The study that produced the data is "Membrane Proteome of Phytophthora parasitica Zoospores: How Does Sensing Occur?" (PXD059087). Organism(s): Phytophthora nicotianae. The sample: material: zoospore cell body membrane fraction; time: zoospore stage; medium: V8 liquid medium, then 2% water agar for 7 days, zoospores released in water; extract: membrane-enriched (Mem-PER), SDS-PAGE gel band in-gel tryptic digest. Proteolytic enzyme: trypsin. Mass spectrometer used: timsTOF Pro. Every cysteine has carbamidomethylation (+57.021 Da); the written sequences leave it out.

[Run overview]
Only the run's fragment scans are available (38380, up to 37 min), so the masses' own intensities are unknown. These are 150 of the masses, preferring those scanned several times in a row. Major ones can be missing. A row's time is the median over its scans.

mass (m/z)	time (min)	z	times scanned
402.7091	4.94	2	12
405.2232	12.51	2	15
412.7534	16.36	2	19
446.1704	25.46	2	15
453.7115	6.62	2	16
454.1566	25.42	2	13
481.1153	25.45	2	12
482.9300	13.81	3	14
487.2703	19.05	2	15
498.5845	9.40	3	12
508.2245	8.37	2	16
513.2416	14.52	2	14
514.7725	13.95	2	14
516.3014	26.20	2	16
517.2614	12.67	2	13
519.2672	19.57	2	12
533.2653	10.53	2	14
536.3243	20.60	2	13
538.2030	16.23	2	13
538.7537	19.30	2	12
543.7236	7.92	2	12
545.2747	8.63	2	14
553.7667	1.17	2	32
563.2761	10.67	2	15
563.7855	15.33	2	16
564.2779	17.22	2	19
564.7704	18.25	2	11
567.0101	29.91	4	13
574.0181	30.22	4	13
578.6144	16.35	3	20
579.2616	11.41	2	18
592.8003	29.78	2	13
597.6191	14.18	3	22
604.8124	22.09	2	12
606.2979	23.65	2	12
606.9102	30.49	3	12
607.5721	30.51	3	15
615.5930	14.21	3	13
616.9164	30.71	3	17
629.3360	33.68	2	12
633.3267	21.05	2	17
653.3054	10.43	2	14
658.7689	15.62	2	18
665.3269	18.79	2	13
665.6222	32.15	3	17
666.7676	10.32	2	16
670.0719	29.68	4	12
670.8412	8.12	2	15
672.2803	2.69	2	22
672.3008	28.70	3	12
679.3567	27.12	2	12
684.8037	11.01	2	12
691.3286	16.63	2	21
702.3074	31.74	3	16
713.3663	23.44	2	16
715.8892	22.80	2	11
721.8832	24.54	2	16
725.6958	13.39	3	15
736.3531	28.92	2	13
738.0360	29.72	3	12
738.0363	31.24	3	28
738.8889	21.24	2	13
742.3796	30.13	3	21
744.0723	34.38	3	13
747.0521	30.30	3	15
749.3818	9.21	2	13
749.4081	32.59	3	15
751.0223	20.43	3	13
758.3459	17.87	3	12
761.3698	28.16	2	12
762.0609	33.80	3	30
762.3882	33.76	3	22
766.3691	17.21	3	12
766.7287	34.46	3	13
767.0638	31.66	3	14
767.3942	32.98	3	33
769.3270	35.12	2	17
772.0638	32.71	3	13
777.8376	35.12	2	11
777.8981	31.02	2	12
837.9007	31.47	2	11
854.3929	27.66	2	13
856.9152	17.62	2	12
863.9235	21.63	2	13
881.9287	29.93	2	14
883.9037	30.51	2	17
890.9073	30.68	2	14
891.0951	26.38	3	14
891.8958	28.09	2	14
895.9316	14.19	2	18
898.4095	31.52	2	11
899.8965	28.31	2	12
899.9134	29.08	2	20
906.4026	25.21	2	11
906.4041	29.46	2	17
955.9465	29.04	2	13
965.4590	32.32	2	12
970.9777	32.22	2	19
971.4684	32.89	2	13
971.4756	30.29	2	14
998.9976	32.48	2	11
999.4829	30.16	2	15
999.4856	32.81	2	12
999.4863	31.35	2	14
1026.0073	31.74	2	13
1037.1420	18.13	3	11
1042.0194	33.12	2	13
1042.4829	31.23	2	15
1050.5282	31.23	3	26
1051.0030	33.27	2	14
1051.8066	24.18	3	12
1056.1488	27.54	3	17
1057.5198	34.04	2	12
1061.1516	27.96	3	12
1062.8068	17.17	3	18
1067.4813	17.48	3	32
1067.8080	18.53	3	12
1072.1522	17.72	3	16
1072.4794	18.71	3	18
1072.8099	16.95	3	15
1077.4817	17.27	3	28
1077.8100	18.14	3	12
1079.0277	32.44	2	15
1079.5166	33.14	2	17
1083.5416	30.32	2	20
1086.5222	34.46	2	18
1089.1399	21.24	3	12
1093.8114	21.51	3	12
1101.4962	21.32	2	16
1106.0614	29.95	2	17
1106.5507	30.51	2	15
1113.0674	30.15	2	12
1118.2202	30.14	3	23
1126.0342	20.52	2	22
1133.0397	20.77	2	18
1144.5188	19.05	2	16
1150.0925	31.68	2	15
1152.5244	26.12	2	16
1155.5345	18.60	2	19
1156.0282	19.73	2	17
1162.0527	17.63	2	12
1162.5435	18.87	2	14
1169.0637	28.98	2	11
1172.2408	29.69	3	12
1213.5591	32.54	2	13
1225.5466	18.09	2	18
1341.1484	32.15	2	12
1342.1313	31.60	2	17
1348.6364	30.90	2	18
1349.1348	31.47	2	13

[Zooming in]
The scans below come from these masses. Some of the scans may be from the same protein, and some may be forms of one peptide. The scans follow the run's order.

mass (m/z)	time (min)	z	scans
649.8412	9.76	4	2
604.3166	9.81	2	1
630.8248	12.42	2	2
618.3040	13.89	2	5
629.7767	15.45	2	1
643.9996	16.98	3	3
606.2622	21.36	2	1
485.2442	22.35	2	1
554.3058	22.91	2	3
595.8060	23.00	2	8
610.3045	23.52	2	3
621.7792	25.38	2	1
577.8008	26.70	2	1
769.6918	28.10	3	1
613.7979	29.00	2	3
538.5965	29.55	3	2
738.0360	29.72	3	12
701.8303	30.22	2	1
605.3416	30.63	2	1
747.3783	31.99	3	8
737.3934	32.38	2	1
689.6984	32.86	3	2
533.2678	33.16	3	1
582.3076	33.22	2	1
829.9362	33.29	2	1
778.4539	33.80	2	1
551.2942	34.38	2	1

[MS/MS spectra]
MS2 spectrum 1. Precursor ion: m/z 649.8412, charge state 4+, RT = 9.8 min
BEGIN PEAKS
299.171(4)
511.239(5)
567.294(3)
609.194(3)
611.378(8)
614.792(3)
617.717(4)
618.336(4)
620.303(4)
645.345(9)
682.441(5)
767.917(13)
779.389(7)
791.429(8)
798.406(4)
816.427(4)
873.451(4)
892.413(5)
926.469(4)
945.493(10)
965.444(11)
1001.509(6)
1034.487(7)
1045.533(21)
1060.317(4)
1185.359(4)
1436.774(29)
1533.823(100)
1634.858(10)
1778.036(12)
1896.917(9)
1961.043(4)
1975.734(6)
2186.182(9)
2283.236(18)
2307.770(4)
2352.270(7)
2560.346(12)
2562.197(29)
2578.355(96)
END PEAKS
Best candidate: EPSPPKPTQTPPSKPEESAPAKPAK [probable]
Source protein: Uncharacterized protein (L914_02099, W2P0Q5)
Peak annotations:
mz,ion
611.378,y6
645.345,prec-18^4
816.427,b8-18
873.451,y17-17^2
1045.533,b10-18
1436.774,y14
1533.823,y15
1634.858,y16
1896.917,b18-18
1961.043,y19
2186.182,y21
2283.236,y22
2352.270,y23-18

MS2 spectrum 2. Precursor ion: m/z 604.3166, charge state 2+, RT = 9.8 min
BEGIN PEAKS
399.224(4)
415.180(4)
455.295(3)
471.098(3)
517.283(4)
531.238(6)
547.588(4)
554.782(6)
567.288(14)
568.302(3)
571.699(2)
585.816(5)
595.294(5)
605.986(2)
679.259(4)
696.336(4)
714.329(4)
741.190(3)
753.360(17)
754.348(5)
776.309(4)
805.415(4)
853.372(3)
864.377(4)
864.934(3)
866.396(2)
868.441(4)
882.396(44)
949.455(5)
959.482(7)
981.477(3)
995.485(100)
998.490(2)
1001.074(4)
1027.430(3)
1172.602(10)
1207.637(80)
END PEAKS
Best candidate: unassigned

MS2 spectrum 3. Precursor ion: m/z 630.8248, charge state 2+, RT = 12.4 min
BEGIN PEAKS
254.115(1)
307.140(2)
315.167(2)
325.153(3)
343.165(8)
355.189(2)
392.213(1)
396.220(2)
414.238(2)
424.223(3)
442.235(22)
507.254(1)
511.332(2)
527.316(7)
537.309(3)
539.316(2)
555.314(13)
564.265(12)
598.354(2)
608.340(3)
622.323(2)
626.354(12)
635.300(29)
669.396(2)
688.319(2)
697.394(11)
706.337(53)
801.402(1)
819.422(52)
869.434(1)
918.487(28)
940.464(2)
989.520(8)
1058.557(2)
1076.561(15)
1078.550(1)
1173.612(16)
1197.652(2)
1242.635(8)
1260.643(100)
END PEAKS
Best candidate: SPSAVIAAGDASSK [secure]
Source protein: Uncharacterized protein (L914_02099, W2P0Q5)
Peak annotations:
mz,ion
254.115,b3-18
315.167,a4
325.153,b4-18
343.165,b4
392.213,y4
414.238,a5
424.223,b5-18
442.235,b5
527.316,a6
537.309,b6-18
539.316,int. PSAVIA
555.314,b6
564.265,y6
598.354,a7
608.340,b7-18
622.323,prec-17^2
626.354,b7
635.300,y7
669.396,a8
688.319,y8-18
697.394,b8
706.337,y8
801.402,y9-18
819.422,y9
869.434,b10
918.487,y10
940.464,b11
989.520,y11
1058.557,y12-18
1076.561,y12
1173.612,y13
1260.643,prec

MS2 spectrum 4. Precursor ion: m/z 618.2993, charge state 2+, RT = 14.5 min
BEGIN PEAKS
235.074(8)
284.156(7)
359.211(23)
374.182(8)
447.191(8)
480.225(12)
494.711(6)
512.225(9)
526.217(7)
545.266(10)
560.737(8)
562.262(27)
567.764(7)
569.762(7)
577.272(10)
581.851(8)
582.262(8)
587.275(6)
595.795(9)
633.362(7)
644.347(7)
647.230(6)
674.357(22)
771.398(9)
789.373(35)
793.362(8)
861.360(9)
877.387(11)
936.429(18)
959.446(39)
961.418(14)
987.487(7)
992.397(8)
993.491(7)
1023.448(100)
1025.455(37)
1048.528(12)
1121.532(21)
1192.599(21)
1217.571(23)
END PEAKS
Best candidate: LVSM(ox)DLSDPSR [probable]
Source protein: Protein transport protein SEC31 (L917_10854, W2L1E7)
Peak annotations:
mz,ion
480.225,y9-64^2
512.225,y9^2
562.262,b5
674.357,y6
789.373,y7
877.387,b8
959.446,y9-64
1023.448,y9

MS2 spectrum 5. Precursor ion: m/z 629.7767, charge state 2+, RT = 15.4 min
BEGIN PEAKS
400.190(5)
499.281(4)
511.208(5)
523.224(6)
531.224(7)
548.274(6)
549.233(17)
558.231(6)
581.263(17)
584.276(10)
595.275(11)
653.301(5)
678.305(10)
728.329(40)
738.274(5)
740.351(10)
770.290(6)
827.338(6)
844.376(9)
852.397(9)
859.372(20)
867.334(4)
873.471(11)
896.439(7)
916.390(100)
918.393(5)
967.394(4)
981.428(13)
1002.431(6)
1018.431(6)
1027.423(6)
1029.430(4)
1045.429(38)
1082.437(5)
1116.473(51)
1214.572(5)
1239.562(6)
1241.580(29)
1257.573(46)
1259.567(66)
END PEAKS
Best candidate: AAAEGMFADM(ox)TK [secure]
Source protein: Uncharacterized protein (L914_17635, W2MGI8)
Peak annotations:
mz,ion
400.190,b5
523.224,y9^2
531.224,b6
581.263,y5
678.305,b7
728.329,y6
852.397,y8-64
859.372,y7
916.390,y8
1027.423,y9-18
1045.429,y9
1116.473,y10

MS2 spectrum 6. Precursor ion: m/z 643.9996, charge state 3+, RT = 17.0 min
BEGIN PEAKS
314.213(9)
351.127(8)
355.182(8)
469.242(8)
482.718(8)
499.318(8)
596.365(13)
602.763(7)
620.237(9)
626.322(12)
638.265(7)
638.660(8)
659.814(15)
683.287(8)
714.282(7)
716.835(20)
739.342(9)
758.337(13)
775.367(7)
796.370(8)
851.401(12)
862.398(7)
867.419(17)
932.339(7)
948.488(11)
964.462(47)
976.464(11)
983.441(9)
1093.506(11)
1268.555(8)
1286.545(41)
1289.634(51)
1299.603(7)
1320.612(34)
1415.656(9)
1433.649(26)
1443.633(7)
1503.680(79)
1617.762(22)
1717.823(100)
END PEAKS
Best candidate: LVTIANPQEPAGPNTDHR [secure]
Source protein: Protein transport protein SEC31 (L917_10854, W2L1E7)
Peak annotations:
mz,ion
314.213,b3
602.763,y11-17^2
659.814,y12^2
716.835,y13^2
739.342,y6
796.370,y7
867.419,y8
964.462,y9
1093.506,y10
1415.656,y13-17
1503.680,y14
1717.823,y16

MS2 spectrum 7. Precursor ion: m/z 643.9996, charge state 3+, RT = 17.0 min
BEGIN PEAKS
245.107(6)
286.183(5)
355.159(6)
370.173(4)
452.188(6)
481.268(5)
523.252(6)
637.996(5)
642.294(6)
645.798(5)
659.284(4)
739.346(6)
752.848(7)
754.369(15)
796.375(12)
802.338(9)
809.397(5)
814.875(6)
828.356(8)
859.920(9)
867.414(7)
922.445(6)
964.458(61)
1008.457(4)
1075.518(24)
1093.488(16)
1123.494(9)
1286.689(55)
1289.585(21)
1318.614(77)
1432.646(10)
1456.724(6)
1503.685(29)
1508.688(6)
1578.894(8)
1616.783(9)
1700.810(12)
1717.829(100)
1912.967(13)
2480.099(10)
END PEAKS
The same precursor as scan 6 and at about the same time. The peaks in common include that scan's y6, y7, y8, y9, y10, y14 and y16.
Best candidate: LVTIANPQEPAGPNTDHR [secure]
Source protein: Protein transport protein SEC31 (L917_10854, W2L1E7)
Peak annotations:
mz,ion
355.159,int. PQE
370.173,y6^2
523.252,int. PQEPA
637.996,prec-18^3
642.294,y5
739.346,y6
796.375,y7
867.414,y8
964.458,y9
1093.488,y10
1318.614,y12
1432.646,y13
1503.685,y14
1616.783,y15
1700.810,y16-17
1717.829,y16

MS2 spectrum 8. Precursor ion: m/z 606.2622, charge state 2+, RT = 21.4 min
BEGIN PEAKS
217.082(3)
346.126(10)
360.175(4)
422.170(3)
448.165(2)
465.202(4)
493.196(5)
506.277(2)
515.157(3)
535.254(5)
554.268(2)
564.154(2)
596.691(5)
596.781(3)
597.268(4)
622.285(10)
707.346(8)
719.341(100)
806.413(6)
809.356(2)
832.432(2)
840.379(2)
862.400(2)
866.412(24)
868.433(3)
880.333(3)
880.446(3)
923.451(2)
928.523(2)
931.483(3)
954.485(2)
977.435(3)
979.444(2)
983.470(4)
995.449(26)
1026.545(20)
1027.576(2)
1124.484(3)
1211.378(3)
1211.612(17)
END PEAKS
Best candidate: SEEFPSLCDK [secure]
Source protein: Protein transport protein SEC31 (L917_10854, W2L1E7)
Peak annotations:
mz,ion
217.082,b2
346.126,b3
360.175,y6^2
422.170,y3
465.202,a4
493.196,b4
535.254,y4
597.268,prec-18^2
622.285,y5
719.341,y6
866.412,y7
977.435,y8-18
995.449,y8
1124.484,y9

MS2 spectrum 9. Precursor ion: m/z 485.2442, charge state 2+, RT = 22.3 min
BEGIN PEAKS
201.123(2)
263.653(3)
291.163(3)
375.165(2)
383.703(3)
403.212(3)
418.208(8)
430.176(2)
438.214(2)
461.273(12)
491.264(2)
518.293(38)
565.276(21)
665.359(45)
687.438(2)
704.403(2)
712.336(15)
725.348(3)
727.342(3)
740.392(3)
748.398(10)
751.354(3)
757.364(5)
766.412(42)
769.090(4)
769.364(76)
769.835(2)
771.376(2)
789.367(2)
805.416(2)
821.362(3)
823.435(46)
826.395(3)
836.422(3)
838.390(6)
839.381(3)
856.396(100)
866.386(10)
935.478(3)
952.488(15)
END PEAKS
Best candidate: LSGFFNER [secure]
Source protein: V-type proton ATPase subunit H (AM587_10010447, A0A0W8DC17)
Peak annotations:
mz,ion
201.123,b2
418.208,y3
565.276,y4
712.336,y5
751.354,y6-18
769.364,y6
838.390,y7-18
839.381,y7-17
856.396,y7

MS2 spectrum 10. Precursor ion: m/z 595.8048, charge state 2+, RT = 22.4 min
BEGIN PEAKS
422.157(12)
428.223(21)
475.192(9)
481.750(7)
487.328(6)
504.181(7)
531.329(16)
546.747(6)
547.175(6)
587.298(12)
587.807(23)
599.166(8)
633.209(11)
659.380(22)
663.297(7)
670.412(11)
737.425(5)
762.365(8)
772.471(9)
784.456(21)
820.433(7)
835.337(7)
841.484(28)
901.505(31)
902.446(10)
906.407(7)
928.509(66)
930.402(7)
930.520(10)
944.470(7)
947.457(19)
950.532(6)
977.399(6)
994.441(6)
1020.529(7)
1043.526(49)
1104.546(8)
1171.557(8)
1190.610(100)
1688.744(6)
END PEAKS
Best candidate: FDSGNEALLPK [secure]
Source protein: Uncharacterized protein (L914_02099, W2P0Q5)
Peak annotations:
mz,ion
504.181,b5-17
587.298,prec-17^2
633.209,b6-17
670.412,y6
784.456,y7
841.484,y8
928.509,y9
930.402,b9-17
947.457,b9
1043.526,y10
1190.610,prec

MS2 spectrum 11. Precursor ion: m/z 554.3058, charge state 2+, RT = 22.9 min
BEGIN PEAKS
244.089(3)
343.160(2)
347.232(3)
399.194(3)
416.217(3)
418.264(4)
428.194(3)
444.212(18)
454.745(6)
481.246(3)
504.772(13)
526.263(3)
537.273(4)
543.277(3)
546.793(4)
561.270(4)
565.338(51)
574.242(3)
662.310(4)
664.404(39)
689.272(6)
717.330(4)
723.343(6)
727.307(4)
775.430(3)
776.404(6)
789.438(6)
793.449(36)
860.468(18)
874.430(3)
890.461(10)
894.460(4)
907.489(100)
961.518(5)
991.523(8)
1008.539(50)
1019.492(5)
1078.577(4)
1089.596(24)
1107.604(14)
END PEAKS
Best candidate: VTNEVFALSK [secure]
Source protein: Uncharacterized protein (L914_17635, W2MGI8)
Peak annotations:
mz,ion
343.160,int. NEV
347.232,y3
416.217,a4
418.264,y4
444.212,b4
504.772,y9^2
543.277,b5
565.338,y5
664.404,y6
775.430,y7-18
776.404,y7-17
793.449,y7
890.461,y8-17
907.489,y8
961.518,b9
991.523,y9-17
1008.539,y9
1107.604,prec

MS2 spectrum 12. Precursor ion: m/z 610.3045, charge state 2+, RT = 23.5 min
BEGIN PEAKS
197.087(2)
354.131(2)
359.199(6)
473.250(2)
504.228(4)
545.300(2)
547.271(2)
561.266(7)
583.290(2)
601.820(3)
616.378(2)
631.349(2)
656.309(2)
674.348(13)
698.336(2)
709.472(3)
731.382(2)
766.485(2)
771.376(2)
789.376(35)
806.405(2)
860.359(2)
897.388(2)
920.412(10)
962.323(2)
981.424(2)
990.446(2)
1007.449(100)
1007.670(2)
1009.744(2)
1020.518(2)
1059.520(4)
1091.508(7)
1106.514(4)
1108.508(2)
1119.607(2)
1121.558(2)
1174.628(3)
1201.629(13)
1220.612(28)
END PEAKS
Relative to scan 4, this peptide measures about 15.99 Da lighter. Recurring here: that scan's y6 and y7. Moved by the same mass, divided by the ion's charge: scan 4's y9 to 1007.449, y9^2 to 504.228.
Best candidate: LVSMDLSDPSR [secure]
Source protein: Protein transport protein SEC31 (L917_10854, W2L1E7)
Peak annotations:
mz,ion
504.228,y9^2
561.266,y5
674.348,y6
789.376,y7
920.412,y8
1007.449,y9
1106.514,y10

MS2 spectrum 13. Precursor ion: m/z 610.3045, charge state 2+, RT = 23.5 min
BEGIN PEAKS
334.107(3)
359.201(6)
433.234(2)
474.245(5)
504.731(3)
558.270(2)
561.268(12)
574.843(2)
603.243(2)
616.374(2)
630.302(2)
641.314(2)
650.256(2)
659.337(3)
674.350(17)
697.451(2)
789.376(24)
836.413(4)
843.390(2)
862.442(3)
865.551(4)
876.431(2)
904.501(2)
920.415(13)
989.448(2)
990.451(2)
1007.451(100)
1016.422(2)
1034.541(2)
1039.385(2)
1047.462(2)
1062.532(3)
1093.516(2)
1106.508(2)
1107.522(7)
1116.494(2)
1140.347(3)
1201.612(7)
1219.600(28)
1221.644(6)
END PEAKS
Same precursor as scan 12 and at about the same time. Shared peaks include that scan's y5, y6, y7, y8, y9 and y10.
Best candidate: LVSMDLSDPSR [secure]
Source protein: Protein transport protein SEC31 (L917_10854, W2L1E7)
Peak annotations:
mz,ion
334.107,int. SMD
359.201,y3
561.268,y5
659.337,b6
674.350,y6
789.376,y7
843.390,b8-18
920.415,y8
989.448,y9-18
990.451,y9-18+i
1007.451,y9
1106.508,y10
1219.600,prec

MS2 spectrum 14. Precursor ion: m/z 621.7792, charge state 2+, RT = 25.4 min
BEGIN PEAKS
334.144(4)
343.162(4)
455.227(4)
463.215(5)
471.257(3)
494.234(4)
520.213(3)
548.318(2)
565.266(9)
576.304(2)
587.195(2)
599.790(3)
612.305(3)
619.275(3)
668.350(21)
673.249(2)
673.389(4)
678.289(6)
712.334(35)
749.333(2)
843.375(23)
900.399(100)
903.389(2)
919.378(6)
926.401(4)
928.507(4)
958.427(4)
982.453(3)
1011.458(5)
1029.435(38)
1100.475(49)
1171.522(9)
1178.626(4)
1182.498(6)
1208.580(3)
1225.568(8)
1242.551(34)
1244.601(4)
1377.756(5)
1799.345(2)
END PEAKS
Relative to scan 5, the neutral mass is about 16.00 Da lighter. Recurring here: scan 5's b7. Moved by the same mass: that scan's y5 to 565.266, y6 to 712.334, y7 to 843.375, y8 to 900.399, y9 to 1029.435.
Best candidate: AAAEGMFADMTK [secure]
Source protein: Uncharacterized protein (L914_17635, W2MGI8)
Peak annotations:
mz,ion
343.162,b4
494.234,y4
565.266,y5
678.289,b7
712.334,y6
749.333,b8
843.375,y7
900.399,y8
1029.435,y9
1100.475,y10
1171.522,y11
1242.551,prec

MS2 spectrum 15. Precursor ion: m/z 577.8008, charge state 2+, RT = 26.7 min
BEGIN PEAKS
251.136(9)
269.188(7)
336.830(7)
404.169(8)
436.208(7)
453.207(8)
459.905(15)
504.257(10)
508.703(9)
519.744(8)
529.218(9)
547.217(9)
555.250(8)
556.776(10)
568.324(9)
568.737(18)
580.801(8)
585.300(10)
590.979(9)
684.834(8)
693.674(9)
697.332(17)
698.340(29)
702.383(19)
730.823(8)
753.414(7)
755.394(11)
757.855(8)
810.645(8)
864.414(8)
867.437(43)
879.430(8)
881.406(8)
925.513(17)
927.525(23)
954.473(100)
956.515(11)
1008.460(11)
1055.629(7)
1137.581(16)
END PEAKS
Best candidate: TVSGLMLYDR [favoured]
Source protein: E1 ubiquitin-activating enzyme (L916_16427, W2I8S7), if the peptide is right
Peak annotations:
mz,ion
453.207,y3
697.332,y5
702.383,b7
867.437,y7
954.473,y8

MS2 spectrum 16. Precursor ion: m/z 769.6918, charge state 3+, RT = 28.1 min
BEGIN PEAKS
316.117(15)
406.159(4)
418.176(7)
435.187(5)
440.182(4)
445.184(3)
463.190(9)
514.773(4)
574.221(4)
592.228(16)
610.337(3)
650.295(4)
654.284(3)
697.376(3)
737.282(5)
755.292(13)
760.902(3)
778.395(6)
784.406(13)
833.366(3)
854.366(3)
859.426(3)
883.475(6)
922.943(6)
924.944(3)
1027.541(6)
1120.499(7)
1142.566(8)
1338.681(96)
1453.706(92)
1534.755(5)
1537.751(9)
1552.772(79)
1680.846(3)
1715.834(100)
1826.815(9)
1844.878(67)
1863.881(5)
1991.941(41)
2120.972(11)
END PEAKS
Best candidate: ADEFEYVDPVDGSVSSHQGIR [secure]
Source protein: Uncharacterized protein (L914_17635, W2MGI8)
Peak annotations:
mz,ion
316.117,b3
406.159,int. EFE
435.187,a4
440.182,int. FEY
463.190,b4
574.221,b5-18
592.228,b5
610.337,y5
697.376,y6
737.282,b6-18
755.292,b6
784.406,y7
854.366,b7
883.475,y8
922.943,y17^2
1027.541,y10
1142.566,y11
1338.681,y13
1453.706,y14
1534.755,y15-18
1552.772,y15
1715.834,y16
1844.878,y17
1991.941,y18
2120.972,y19

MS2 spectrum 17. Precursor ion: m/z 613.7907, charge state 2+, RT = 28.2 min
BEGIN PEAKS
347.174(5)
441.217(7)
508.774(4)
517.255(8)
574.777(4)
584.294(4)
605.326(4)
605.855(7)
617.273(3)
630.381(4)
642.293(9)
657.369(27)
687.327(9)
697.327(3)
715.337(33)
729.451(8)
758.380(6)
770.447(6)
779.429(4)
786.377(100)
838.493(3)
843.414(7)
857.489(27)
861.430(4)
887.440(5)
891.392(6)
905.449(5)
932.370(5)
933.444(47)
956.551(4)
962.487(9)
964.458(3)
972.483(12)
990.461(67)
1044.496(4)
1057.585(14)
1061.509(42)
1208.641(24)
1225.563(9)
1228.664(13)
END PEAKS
Best candidate: EREGGSVAFGAF [favoured]
Source protein: Uncharacterized protein (L914_17635, W2MGI8), if the peptide is right
Peak annotations:
mz,ion
347.174,int. AFGA
441.217,y4
697.327,b7-18
715.337,b7
758.380,a8
786.377,b8
905.449,a9
933.444,b9
990.461,b10
1061.509,b11

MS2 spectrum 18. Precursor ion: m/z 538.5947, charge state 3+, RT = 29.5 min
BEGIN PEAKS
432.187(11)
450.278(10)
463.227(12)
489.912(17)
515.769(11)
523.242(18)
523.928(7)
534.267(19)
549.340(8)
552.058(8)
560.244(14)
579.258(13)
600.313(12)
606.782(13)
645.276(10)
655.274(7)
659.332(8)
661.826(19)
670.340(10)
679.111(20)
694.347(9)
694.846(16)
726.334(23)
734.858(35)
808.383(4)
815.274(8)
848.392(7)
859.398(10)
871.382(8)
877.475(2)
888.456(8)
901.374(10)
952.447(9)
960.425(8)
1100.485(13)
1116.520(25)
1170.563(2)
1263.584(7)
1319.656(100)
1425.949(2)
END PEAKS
Best candidate: FFGNLM(ox)DSHVVFGK [probable]
Source protein: Uncharacterized protein (L914_17635, W2MGI8)
Peak annotations:
mz,ion
450.278,y4
549.340,y5
726.334,b6
888.456,y8
1263.584,b11
1319.656,y12

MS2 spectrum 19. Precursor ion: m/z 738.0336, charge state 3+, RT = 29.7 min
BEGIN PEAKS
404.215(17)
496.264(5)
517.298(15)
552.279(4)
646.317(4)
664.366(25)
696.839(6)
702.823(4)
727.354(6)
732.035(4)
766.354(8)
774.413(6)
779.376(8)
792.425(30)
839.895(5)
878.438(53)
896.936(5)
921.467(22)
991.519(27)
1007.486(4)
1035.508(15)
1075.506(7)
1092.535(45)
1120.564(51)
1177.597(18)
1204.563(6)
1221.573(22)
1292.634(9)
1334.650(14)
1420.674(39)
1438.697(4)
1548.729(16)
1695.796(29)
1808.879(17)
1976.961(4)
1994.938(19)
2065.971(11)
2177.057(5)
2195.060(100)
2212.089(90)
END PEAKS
Best candidate: not identified
A peptide near this m/z would explain some peaks: LGEHNIDVLEGNEQFINAAK, 3+, precursor 737.71. Ions: b8 878.438, b9 991.519, b10 1120.564, b13 1420.674, b14 1548.729, b15 1695.796, b16 1808.879

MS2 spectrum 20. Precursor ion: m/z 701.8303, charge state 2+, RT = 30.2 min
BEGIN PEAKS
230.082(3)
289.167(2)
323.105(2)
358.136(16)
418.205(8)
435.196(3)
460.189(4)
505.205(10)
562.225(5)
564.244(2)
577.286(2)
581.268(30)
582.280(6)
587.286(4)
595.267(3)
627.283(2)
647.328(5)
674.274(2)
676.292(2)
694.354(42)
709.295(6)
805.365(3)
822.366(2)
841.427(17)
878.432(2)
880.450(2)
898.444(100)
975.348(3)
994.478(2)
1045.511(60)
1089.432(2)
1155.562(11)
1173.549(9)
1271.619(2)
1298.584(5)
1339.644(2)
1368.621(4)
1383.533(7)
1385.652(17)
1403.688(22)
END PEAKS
Best candidate: NDQFGFLYENR [secure]
Source protein: Histone-binding protein (AM587_10013844, W2GPY7)
Peak annotations:
mz,ion
358.136,b3
418.205,y3
505.205,b4
562.225,b5
564.244,y4-17
581.268,y4
587.286,y9^2
694.354,y5
709.295,b6
841.427,y6
898.444,y7
1045.511,y8
1155.562,y9-18

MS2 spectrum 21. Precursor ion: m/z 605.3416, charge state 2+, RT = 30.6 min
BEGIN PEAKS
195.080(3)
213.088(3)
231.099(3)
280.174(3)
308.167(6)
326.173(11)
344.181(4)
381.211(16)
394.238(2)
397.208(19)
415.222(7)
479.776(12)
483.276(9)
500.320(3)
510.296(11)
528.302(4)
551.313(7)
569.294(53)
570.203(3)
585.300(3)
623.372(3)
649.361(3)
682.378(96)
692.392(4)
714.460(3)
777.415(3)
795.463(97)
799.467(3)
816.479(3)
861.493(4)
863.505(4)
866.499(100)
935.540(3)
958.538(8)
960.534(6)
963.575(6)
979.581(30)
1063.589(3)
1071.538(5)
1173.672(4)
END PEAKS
Best candidate: ETLAILSTYAK [secure]
Source protein: Protein transport protein SEC31 (L917_10854, W2L1E7)
Peak annotations:
mz,ion
213.088,b2-18
231.099,b2
326.173,b3-18
344.181,b3
381.211,y3
397.208,b4-18
415.222,b4
510.296,b5-18
528.302,b5
569.294,y5
623.372,b6-18
682.378,y6
795.463,y7
866.499,y8
979.581,y9
1063.589,y10-17

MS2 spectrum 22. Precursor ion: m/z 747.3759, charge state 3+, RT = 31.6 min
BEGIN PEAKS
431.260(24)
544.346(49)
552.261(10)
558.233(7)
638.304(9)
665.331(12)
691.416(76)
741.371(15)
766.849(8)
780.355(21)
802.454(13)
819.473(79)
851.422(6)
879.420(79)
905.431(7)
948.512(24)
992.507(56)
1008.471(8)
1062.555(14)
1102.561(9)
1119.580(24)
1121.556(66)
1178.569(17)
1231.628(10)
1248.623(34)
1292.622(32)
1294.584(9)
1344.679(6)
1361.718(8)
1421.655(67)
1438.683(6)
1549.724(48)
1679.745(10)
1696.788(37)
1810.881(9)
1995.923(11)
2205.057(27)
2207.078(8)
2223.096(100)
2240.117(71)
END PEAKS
Best candidate: no peptide assigned

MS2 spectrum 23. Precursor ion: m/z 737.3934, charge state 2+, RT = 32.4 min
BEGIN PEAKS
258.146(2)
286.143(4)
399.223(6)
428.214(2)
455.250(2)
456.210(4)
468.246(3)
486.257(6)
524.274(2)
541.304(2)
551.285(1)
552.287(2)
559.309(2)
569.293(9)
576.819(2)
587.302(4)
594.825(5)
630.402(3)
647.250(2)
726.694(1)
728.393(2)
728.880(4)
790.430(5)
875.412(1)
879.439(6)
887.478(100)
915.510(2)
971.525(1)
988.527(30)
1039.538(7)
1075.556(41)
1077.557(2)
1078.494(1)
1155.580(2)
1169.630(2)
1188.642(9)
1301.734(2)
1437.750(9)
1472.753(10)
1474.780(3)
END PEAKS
Best candidate: DGLLSTPCVSAVVR [secure]
Source protein: Uncharacterized protein (L914_17635, W2MGI8)
Peak annotations:
mz,ion
258.146,a3
286.143,b3
399.223,b4
468.246,b5-18
486.257,b5
559.309,a6
569.293,b6-18
587.302,b6
594.825,y11^2
630.402,y6
728.393,prec-18^2
728.880,prec-17^2
790.430,y7
887.478,y8
988.527,y9
1075.556,y10
1188.642,y11
1301.734,y12

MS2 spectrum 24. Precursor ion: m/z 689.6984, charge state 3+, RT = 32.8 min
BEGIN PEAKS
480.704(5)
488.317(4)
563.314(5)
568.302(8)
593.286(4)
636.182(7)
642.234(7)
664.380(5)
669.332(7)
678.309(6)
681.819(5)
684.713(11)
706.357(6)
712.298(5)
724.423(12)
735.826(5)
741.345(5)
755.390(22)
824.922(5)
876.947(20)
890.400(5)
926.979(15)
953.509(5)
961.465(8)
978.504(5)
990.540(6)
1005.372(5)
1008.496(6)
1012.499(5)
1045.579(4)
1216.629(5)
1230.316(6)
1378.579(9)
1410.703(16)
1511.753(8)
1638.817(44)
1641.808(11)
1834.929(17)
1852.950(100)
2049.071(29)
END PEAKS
Best candidate: TITIEVFDSAEHHVDLLK [probable]
Source protein: Uncharacterized protein (L914_17635, W2MGI8)
Peak annotations:
mz,ion
755.390,y13^2
926.979,y16^2
990.540,y8
1410.703,y12
1638.817,y14
1834.929,y16-18
1852.950,y16

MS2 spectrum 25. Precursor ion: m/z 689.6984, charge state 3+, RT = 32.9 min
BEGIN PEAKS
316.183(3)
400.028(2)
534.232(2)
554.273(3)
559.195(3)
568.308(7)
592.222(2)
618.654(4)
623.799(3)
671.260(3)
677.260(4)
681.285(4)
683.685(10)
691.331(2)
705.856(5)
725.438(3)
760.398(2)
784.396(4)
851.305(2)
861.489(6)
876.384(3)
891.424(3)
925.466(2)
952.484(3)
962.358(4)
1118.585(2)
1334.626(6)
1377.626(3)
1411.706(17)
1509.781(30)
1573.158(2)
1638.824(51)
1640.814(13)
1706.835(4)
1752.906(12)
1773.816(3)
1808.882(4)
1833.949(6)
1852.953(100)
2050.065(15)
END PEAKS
Best candidate: TITIEVFDSAEHHVDLLK [probable]
Source protein: Uncharacterized protein (L914_17635, W2MGI8)
Peak annotations:
mz,ion
316.183,b3
623.799,y11-17^2
683.685,prec-18^3
705.856,y12^2
861.489,y7
1509.781,y13
1638.824,y14
1852.953,y16

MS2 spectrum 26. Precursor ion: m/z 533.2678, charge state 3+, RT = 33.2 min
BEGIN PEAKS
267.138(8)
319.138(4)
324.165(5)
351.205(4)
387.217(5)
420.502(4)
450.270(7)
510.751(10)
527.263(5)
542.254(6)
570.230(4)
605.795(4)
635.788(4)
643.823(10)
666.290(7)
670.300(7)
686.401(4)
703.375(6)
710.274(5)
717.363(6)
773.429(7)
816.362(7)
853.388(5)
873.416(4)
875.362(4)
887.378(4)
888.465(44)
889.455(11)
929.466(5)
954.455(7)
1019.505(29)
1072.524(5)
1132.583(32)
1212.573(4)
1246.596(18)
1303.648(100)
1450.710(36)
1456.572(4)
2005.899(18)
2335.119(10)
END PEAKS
Against scan 18, this peptide measures about 15.98 Da lighter. Recurring here: scan 18's y4 and y8. Shifted by that mass: that scan's y12 to 1303.648.
Best candidate: FFGNLMDSHVVFGK [secure]
Source protein: Uncharacterized protein (L914_17635, W2MGI8)
Peak annotations:
mz,ion
319.138,int. FGN
324.165,a3
351.205,y3
387.217,y7^2
450.270,y4
527.263,prec-18^3
643.823,y12-17^2
686.401,y6
773.429,y7
888.465,y8
1019.505,y9
1132.583,y10
1303.648,y12
1450.710,y13

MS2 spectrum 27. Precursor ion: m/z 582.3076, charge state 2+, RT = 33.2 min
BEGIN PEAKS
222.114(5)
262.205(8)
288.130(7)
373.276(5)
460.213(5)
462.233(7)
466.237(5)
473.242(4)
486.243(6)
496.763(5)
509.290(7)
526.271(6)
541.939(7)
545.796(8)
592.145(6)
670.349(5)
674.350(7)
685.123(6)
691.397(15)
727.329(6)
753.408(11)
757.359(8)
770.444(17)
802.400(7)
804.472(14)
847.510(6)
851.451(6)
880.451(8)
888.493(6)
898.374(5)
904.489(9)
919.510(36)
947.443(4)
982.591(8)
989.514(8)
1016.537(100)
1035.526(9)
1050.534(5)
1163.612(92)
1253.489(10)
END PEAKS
Best candidate: FPDLSCAILK [probable]
Source protein: Protein transport protein SEC31 (L917_10854, W2L1E7)
Peak annotations:
mz,ion
373.276,y3
473.242,b4
674.350,y6-17
691.397,y6
804.472,y7
919.510,y8
1016.537,y9
1163.612,prec

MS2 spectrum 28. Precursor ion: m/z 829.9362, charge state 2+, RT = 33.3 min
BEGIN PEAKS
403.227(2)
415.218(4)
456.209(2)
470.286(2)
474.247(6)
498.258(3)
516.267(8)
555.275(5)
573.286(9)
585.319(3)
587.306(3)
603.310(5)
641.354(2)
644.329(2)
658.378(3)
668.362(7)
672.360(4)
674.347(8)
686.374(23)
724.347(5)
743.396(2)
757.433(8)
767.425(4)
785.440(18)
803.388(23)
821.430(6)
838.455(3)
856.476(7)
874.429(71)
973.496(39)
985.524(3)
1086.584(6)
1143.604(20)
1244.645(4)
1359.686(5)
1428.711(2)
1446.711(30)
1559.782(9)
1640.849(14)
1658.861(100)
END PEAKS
Best candidate: VISDTGLVAEAEALDR [secure]
Source protein: Protein transport protein SEC31 (L917_10854, W2L1E7)
Peak annotations:
mz,ion
403.227,y3
415.218,b4
498.258,b5-18
516.267,b5
555.275,b6-18
573.286,b6
603.310,y5
658.378,a7
668.362,b7-18
674.347,y6
686.374,b7
767.425,b8-18
785.440,b8
803.388,y7
821.430,prec-17^2
838.455,b9-18
856.476,b9
874.429,y8
973.496,y9
985.524,b10
1086.584,y10
1143.604,y11
1244.645,y12
1359.686,y13
1428.711,y14-18
1446.711,y14
1559.782,y15
1658.861,prec

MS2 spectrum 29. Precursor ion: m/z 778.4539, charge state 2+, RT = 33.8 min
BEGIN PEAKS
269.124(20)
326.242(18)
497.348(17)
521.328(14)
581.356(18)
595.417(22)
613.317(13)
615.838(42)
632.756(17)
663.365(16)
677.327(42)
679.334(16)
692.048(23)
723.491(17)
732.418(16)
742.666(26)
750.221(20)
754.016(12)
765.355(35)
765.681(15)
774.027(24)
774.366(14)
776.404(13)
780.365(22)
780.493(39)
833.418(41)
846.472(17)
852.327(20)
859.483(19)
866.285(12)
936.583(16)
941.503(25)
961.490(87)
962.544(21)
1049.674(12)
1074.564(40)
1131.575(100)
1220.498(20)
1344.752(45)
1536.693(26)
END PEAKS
Best candidate: VLIVGLQGVGIECAK [secure]
Source protein: E1 ubiquitin-activating enzyme (L916_16427, W2I8S7)
Peak annotations:
mz,ion
326.242,b3
595.417,b6
615.838,y12^2
663.365,y13-18^2
677.327,y6
776.404,y7
780.493,b8
833.418,y8
936.583,b10
961.490,y9
1049.674,b11
1074.564,y10
1131.575,y11

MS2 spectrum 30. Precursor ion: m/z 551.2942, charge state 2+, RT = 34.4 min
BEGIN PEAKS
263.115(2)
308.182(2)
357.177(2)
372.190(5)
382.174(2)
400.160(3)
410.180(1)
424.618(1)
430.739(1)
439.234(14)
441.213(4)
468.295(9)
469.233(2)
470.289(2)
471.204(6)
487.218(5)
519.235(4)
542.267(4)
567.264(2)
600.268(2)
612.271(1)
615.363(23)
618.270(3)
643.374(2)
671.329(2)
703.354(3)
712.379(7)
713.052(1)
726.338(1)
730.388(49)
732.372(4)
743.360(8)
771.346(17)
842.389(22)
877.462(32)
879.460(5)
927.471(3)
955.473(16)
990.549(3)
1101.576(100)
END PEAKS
Best candidate: (pyro)-QIFDFHAIK [secure]
Source protein: Uncharacterized protein (L914_17635, W2MGI8)
Peak annotations:
mz,ion
308.182,y5^2
372.190,b3
400.160,int. DFH
439.234,y7^2
468.295,y4
469.233,b8-18^2
471.204,int. DFHA
487.218,b4
615.363,y5
712.379,y6-18
730.388,y6
771.346,b6
842.389,b7
877.462,y7
927.471,a8
955.473,b8
990.549,y8
1101.576,prec

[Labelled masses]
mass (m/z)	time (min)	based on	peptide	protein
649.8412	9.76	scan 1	EPSPPKPTQTPPSKPEESAPAKPAK	Uncharacterized protein (W2P0Q5)
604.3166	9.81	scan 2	unknown	-
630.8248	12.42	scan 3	SPSAVIAAGDASSK	Uncharacterized protein (W2P0Q5)
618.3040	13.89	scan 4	LVSM(ox)DLSDPSR	Protein transport protein SEC31 (W2L1E7)
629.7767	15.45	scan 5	AAAEGMFADM(ox)TK	Uncharacterized protein (W2MGI8)
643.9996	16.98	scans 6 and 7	LVTIANPQEPAGPNTDHR	Protein transport protein SEC31 (W2L1E7)
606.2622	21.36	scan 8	SEEFPSLCDK	Protein transport protein SEC31 (W2L1E7)
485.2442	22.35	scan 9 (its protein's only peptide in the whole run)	LSGFFNER	V-type proton ATPase subunit H (A0A0W8DC17) (rests on one peptide)
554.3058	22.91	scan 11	VTNEVFALSK	Uncharacterized protein (W2MGI8)
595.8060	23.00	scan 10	FDSGNEALLPK	Uncharacterized protein (W2P0Q5)
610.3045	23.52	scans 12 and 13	LVSMDLSDPSR	Protein transport protein SEC31 (W2L1E7)
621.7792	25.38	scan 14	AAAEGMFADMTK	Uncharacterized protein (W2MGI8)
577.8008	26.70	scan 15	TVSGLMLYDR (uncertain)	E1 ubiquitin-activating enzyme (W2I8S7), if the peptide is right
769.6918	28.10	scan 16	ADEFEYVDPVDGSVSSHQGIR	Uncharacterized protein (W2MGI8)
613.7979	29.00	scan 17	EREGGSVAFGAF (uncertain)	Uncharacterized protein (W2MGI8), if the peptide is right
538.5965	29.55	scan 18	FFGNLM(ox)DSHVVFGK	Uncharacterized protein (W2MGI8)
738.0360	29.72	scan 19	unknown	-
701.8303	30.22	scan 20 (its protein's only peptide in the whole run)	NDQFGFLYENR	Histone-binding protein (W2GPY7) (rests on one peptide)
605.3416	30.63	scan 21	ETLAILSTYAK	Protein transport protein SEC31 (W2L1E7)
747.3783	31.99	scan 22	unknown	-
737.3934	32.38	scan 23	DGLLSTPCVSAVVR	Uncharacterized protein (W2MGI8)
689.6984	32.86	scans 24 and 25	TITIEVFDSAEHHVDLLK	Uncharacterized protein (W2MGI8)
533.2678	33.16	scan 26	FFGNLMDSHVVFGK	Uncharacterized protein (W2MGI8)
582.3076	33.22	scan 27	FPDLSCAILK	Protein transport protein SEC31 (W2L1E7)
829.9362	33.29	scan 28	VISDTGLVAEAEALDR	Protein transport protein SEC31 (W2L1E7)
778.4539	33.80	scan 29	VLIVGLQGVGIECAK	E1 ubiquitin-activating enzyme (W2I8S7)
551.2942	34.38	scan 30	(pyro)-QIFDFHAIK	Uncharacterized protein (W2MGI8)

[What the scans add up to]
- Scans 1, 3 and 10: 3 peptides of Uncharacterized protein (L914_02099, W2P0Q5). These scans cover residues 12-22, 47-60 and 168-192 of its 296 residues.
- Scans 4, 6, 7, 8, 12, 13, 21, 27 and 28: 6 peptides of Protein transport protein SEC31 (L917_10854, W2L1E7). These scans cover residues 46-56, 393-410, 418-433, 677-697 and 796-805 of its 1255 residues.
- Scans 5, 11, 14, 16, 18, 23, 24, 25, 26 and 30: 7 peptides of Uncharacterized protein (L914_17635, W2MGI8). These scans cover residues 600-613, 656-665, 697-723, 884-897, 973-984 and 1001-1021 of its 1092 residues. Scan 17 may belong here too.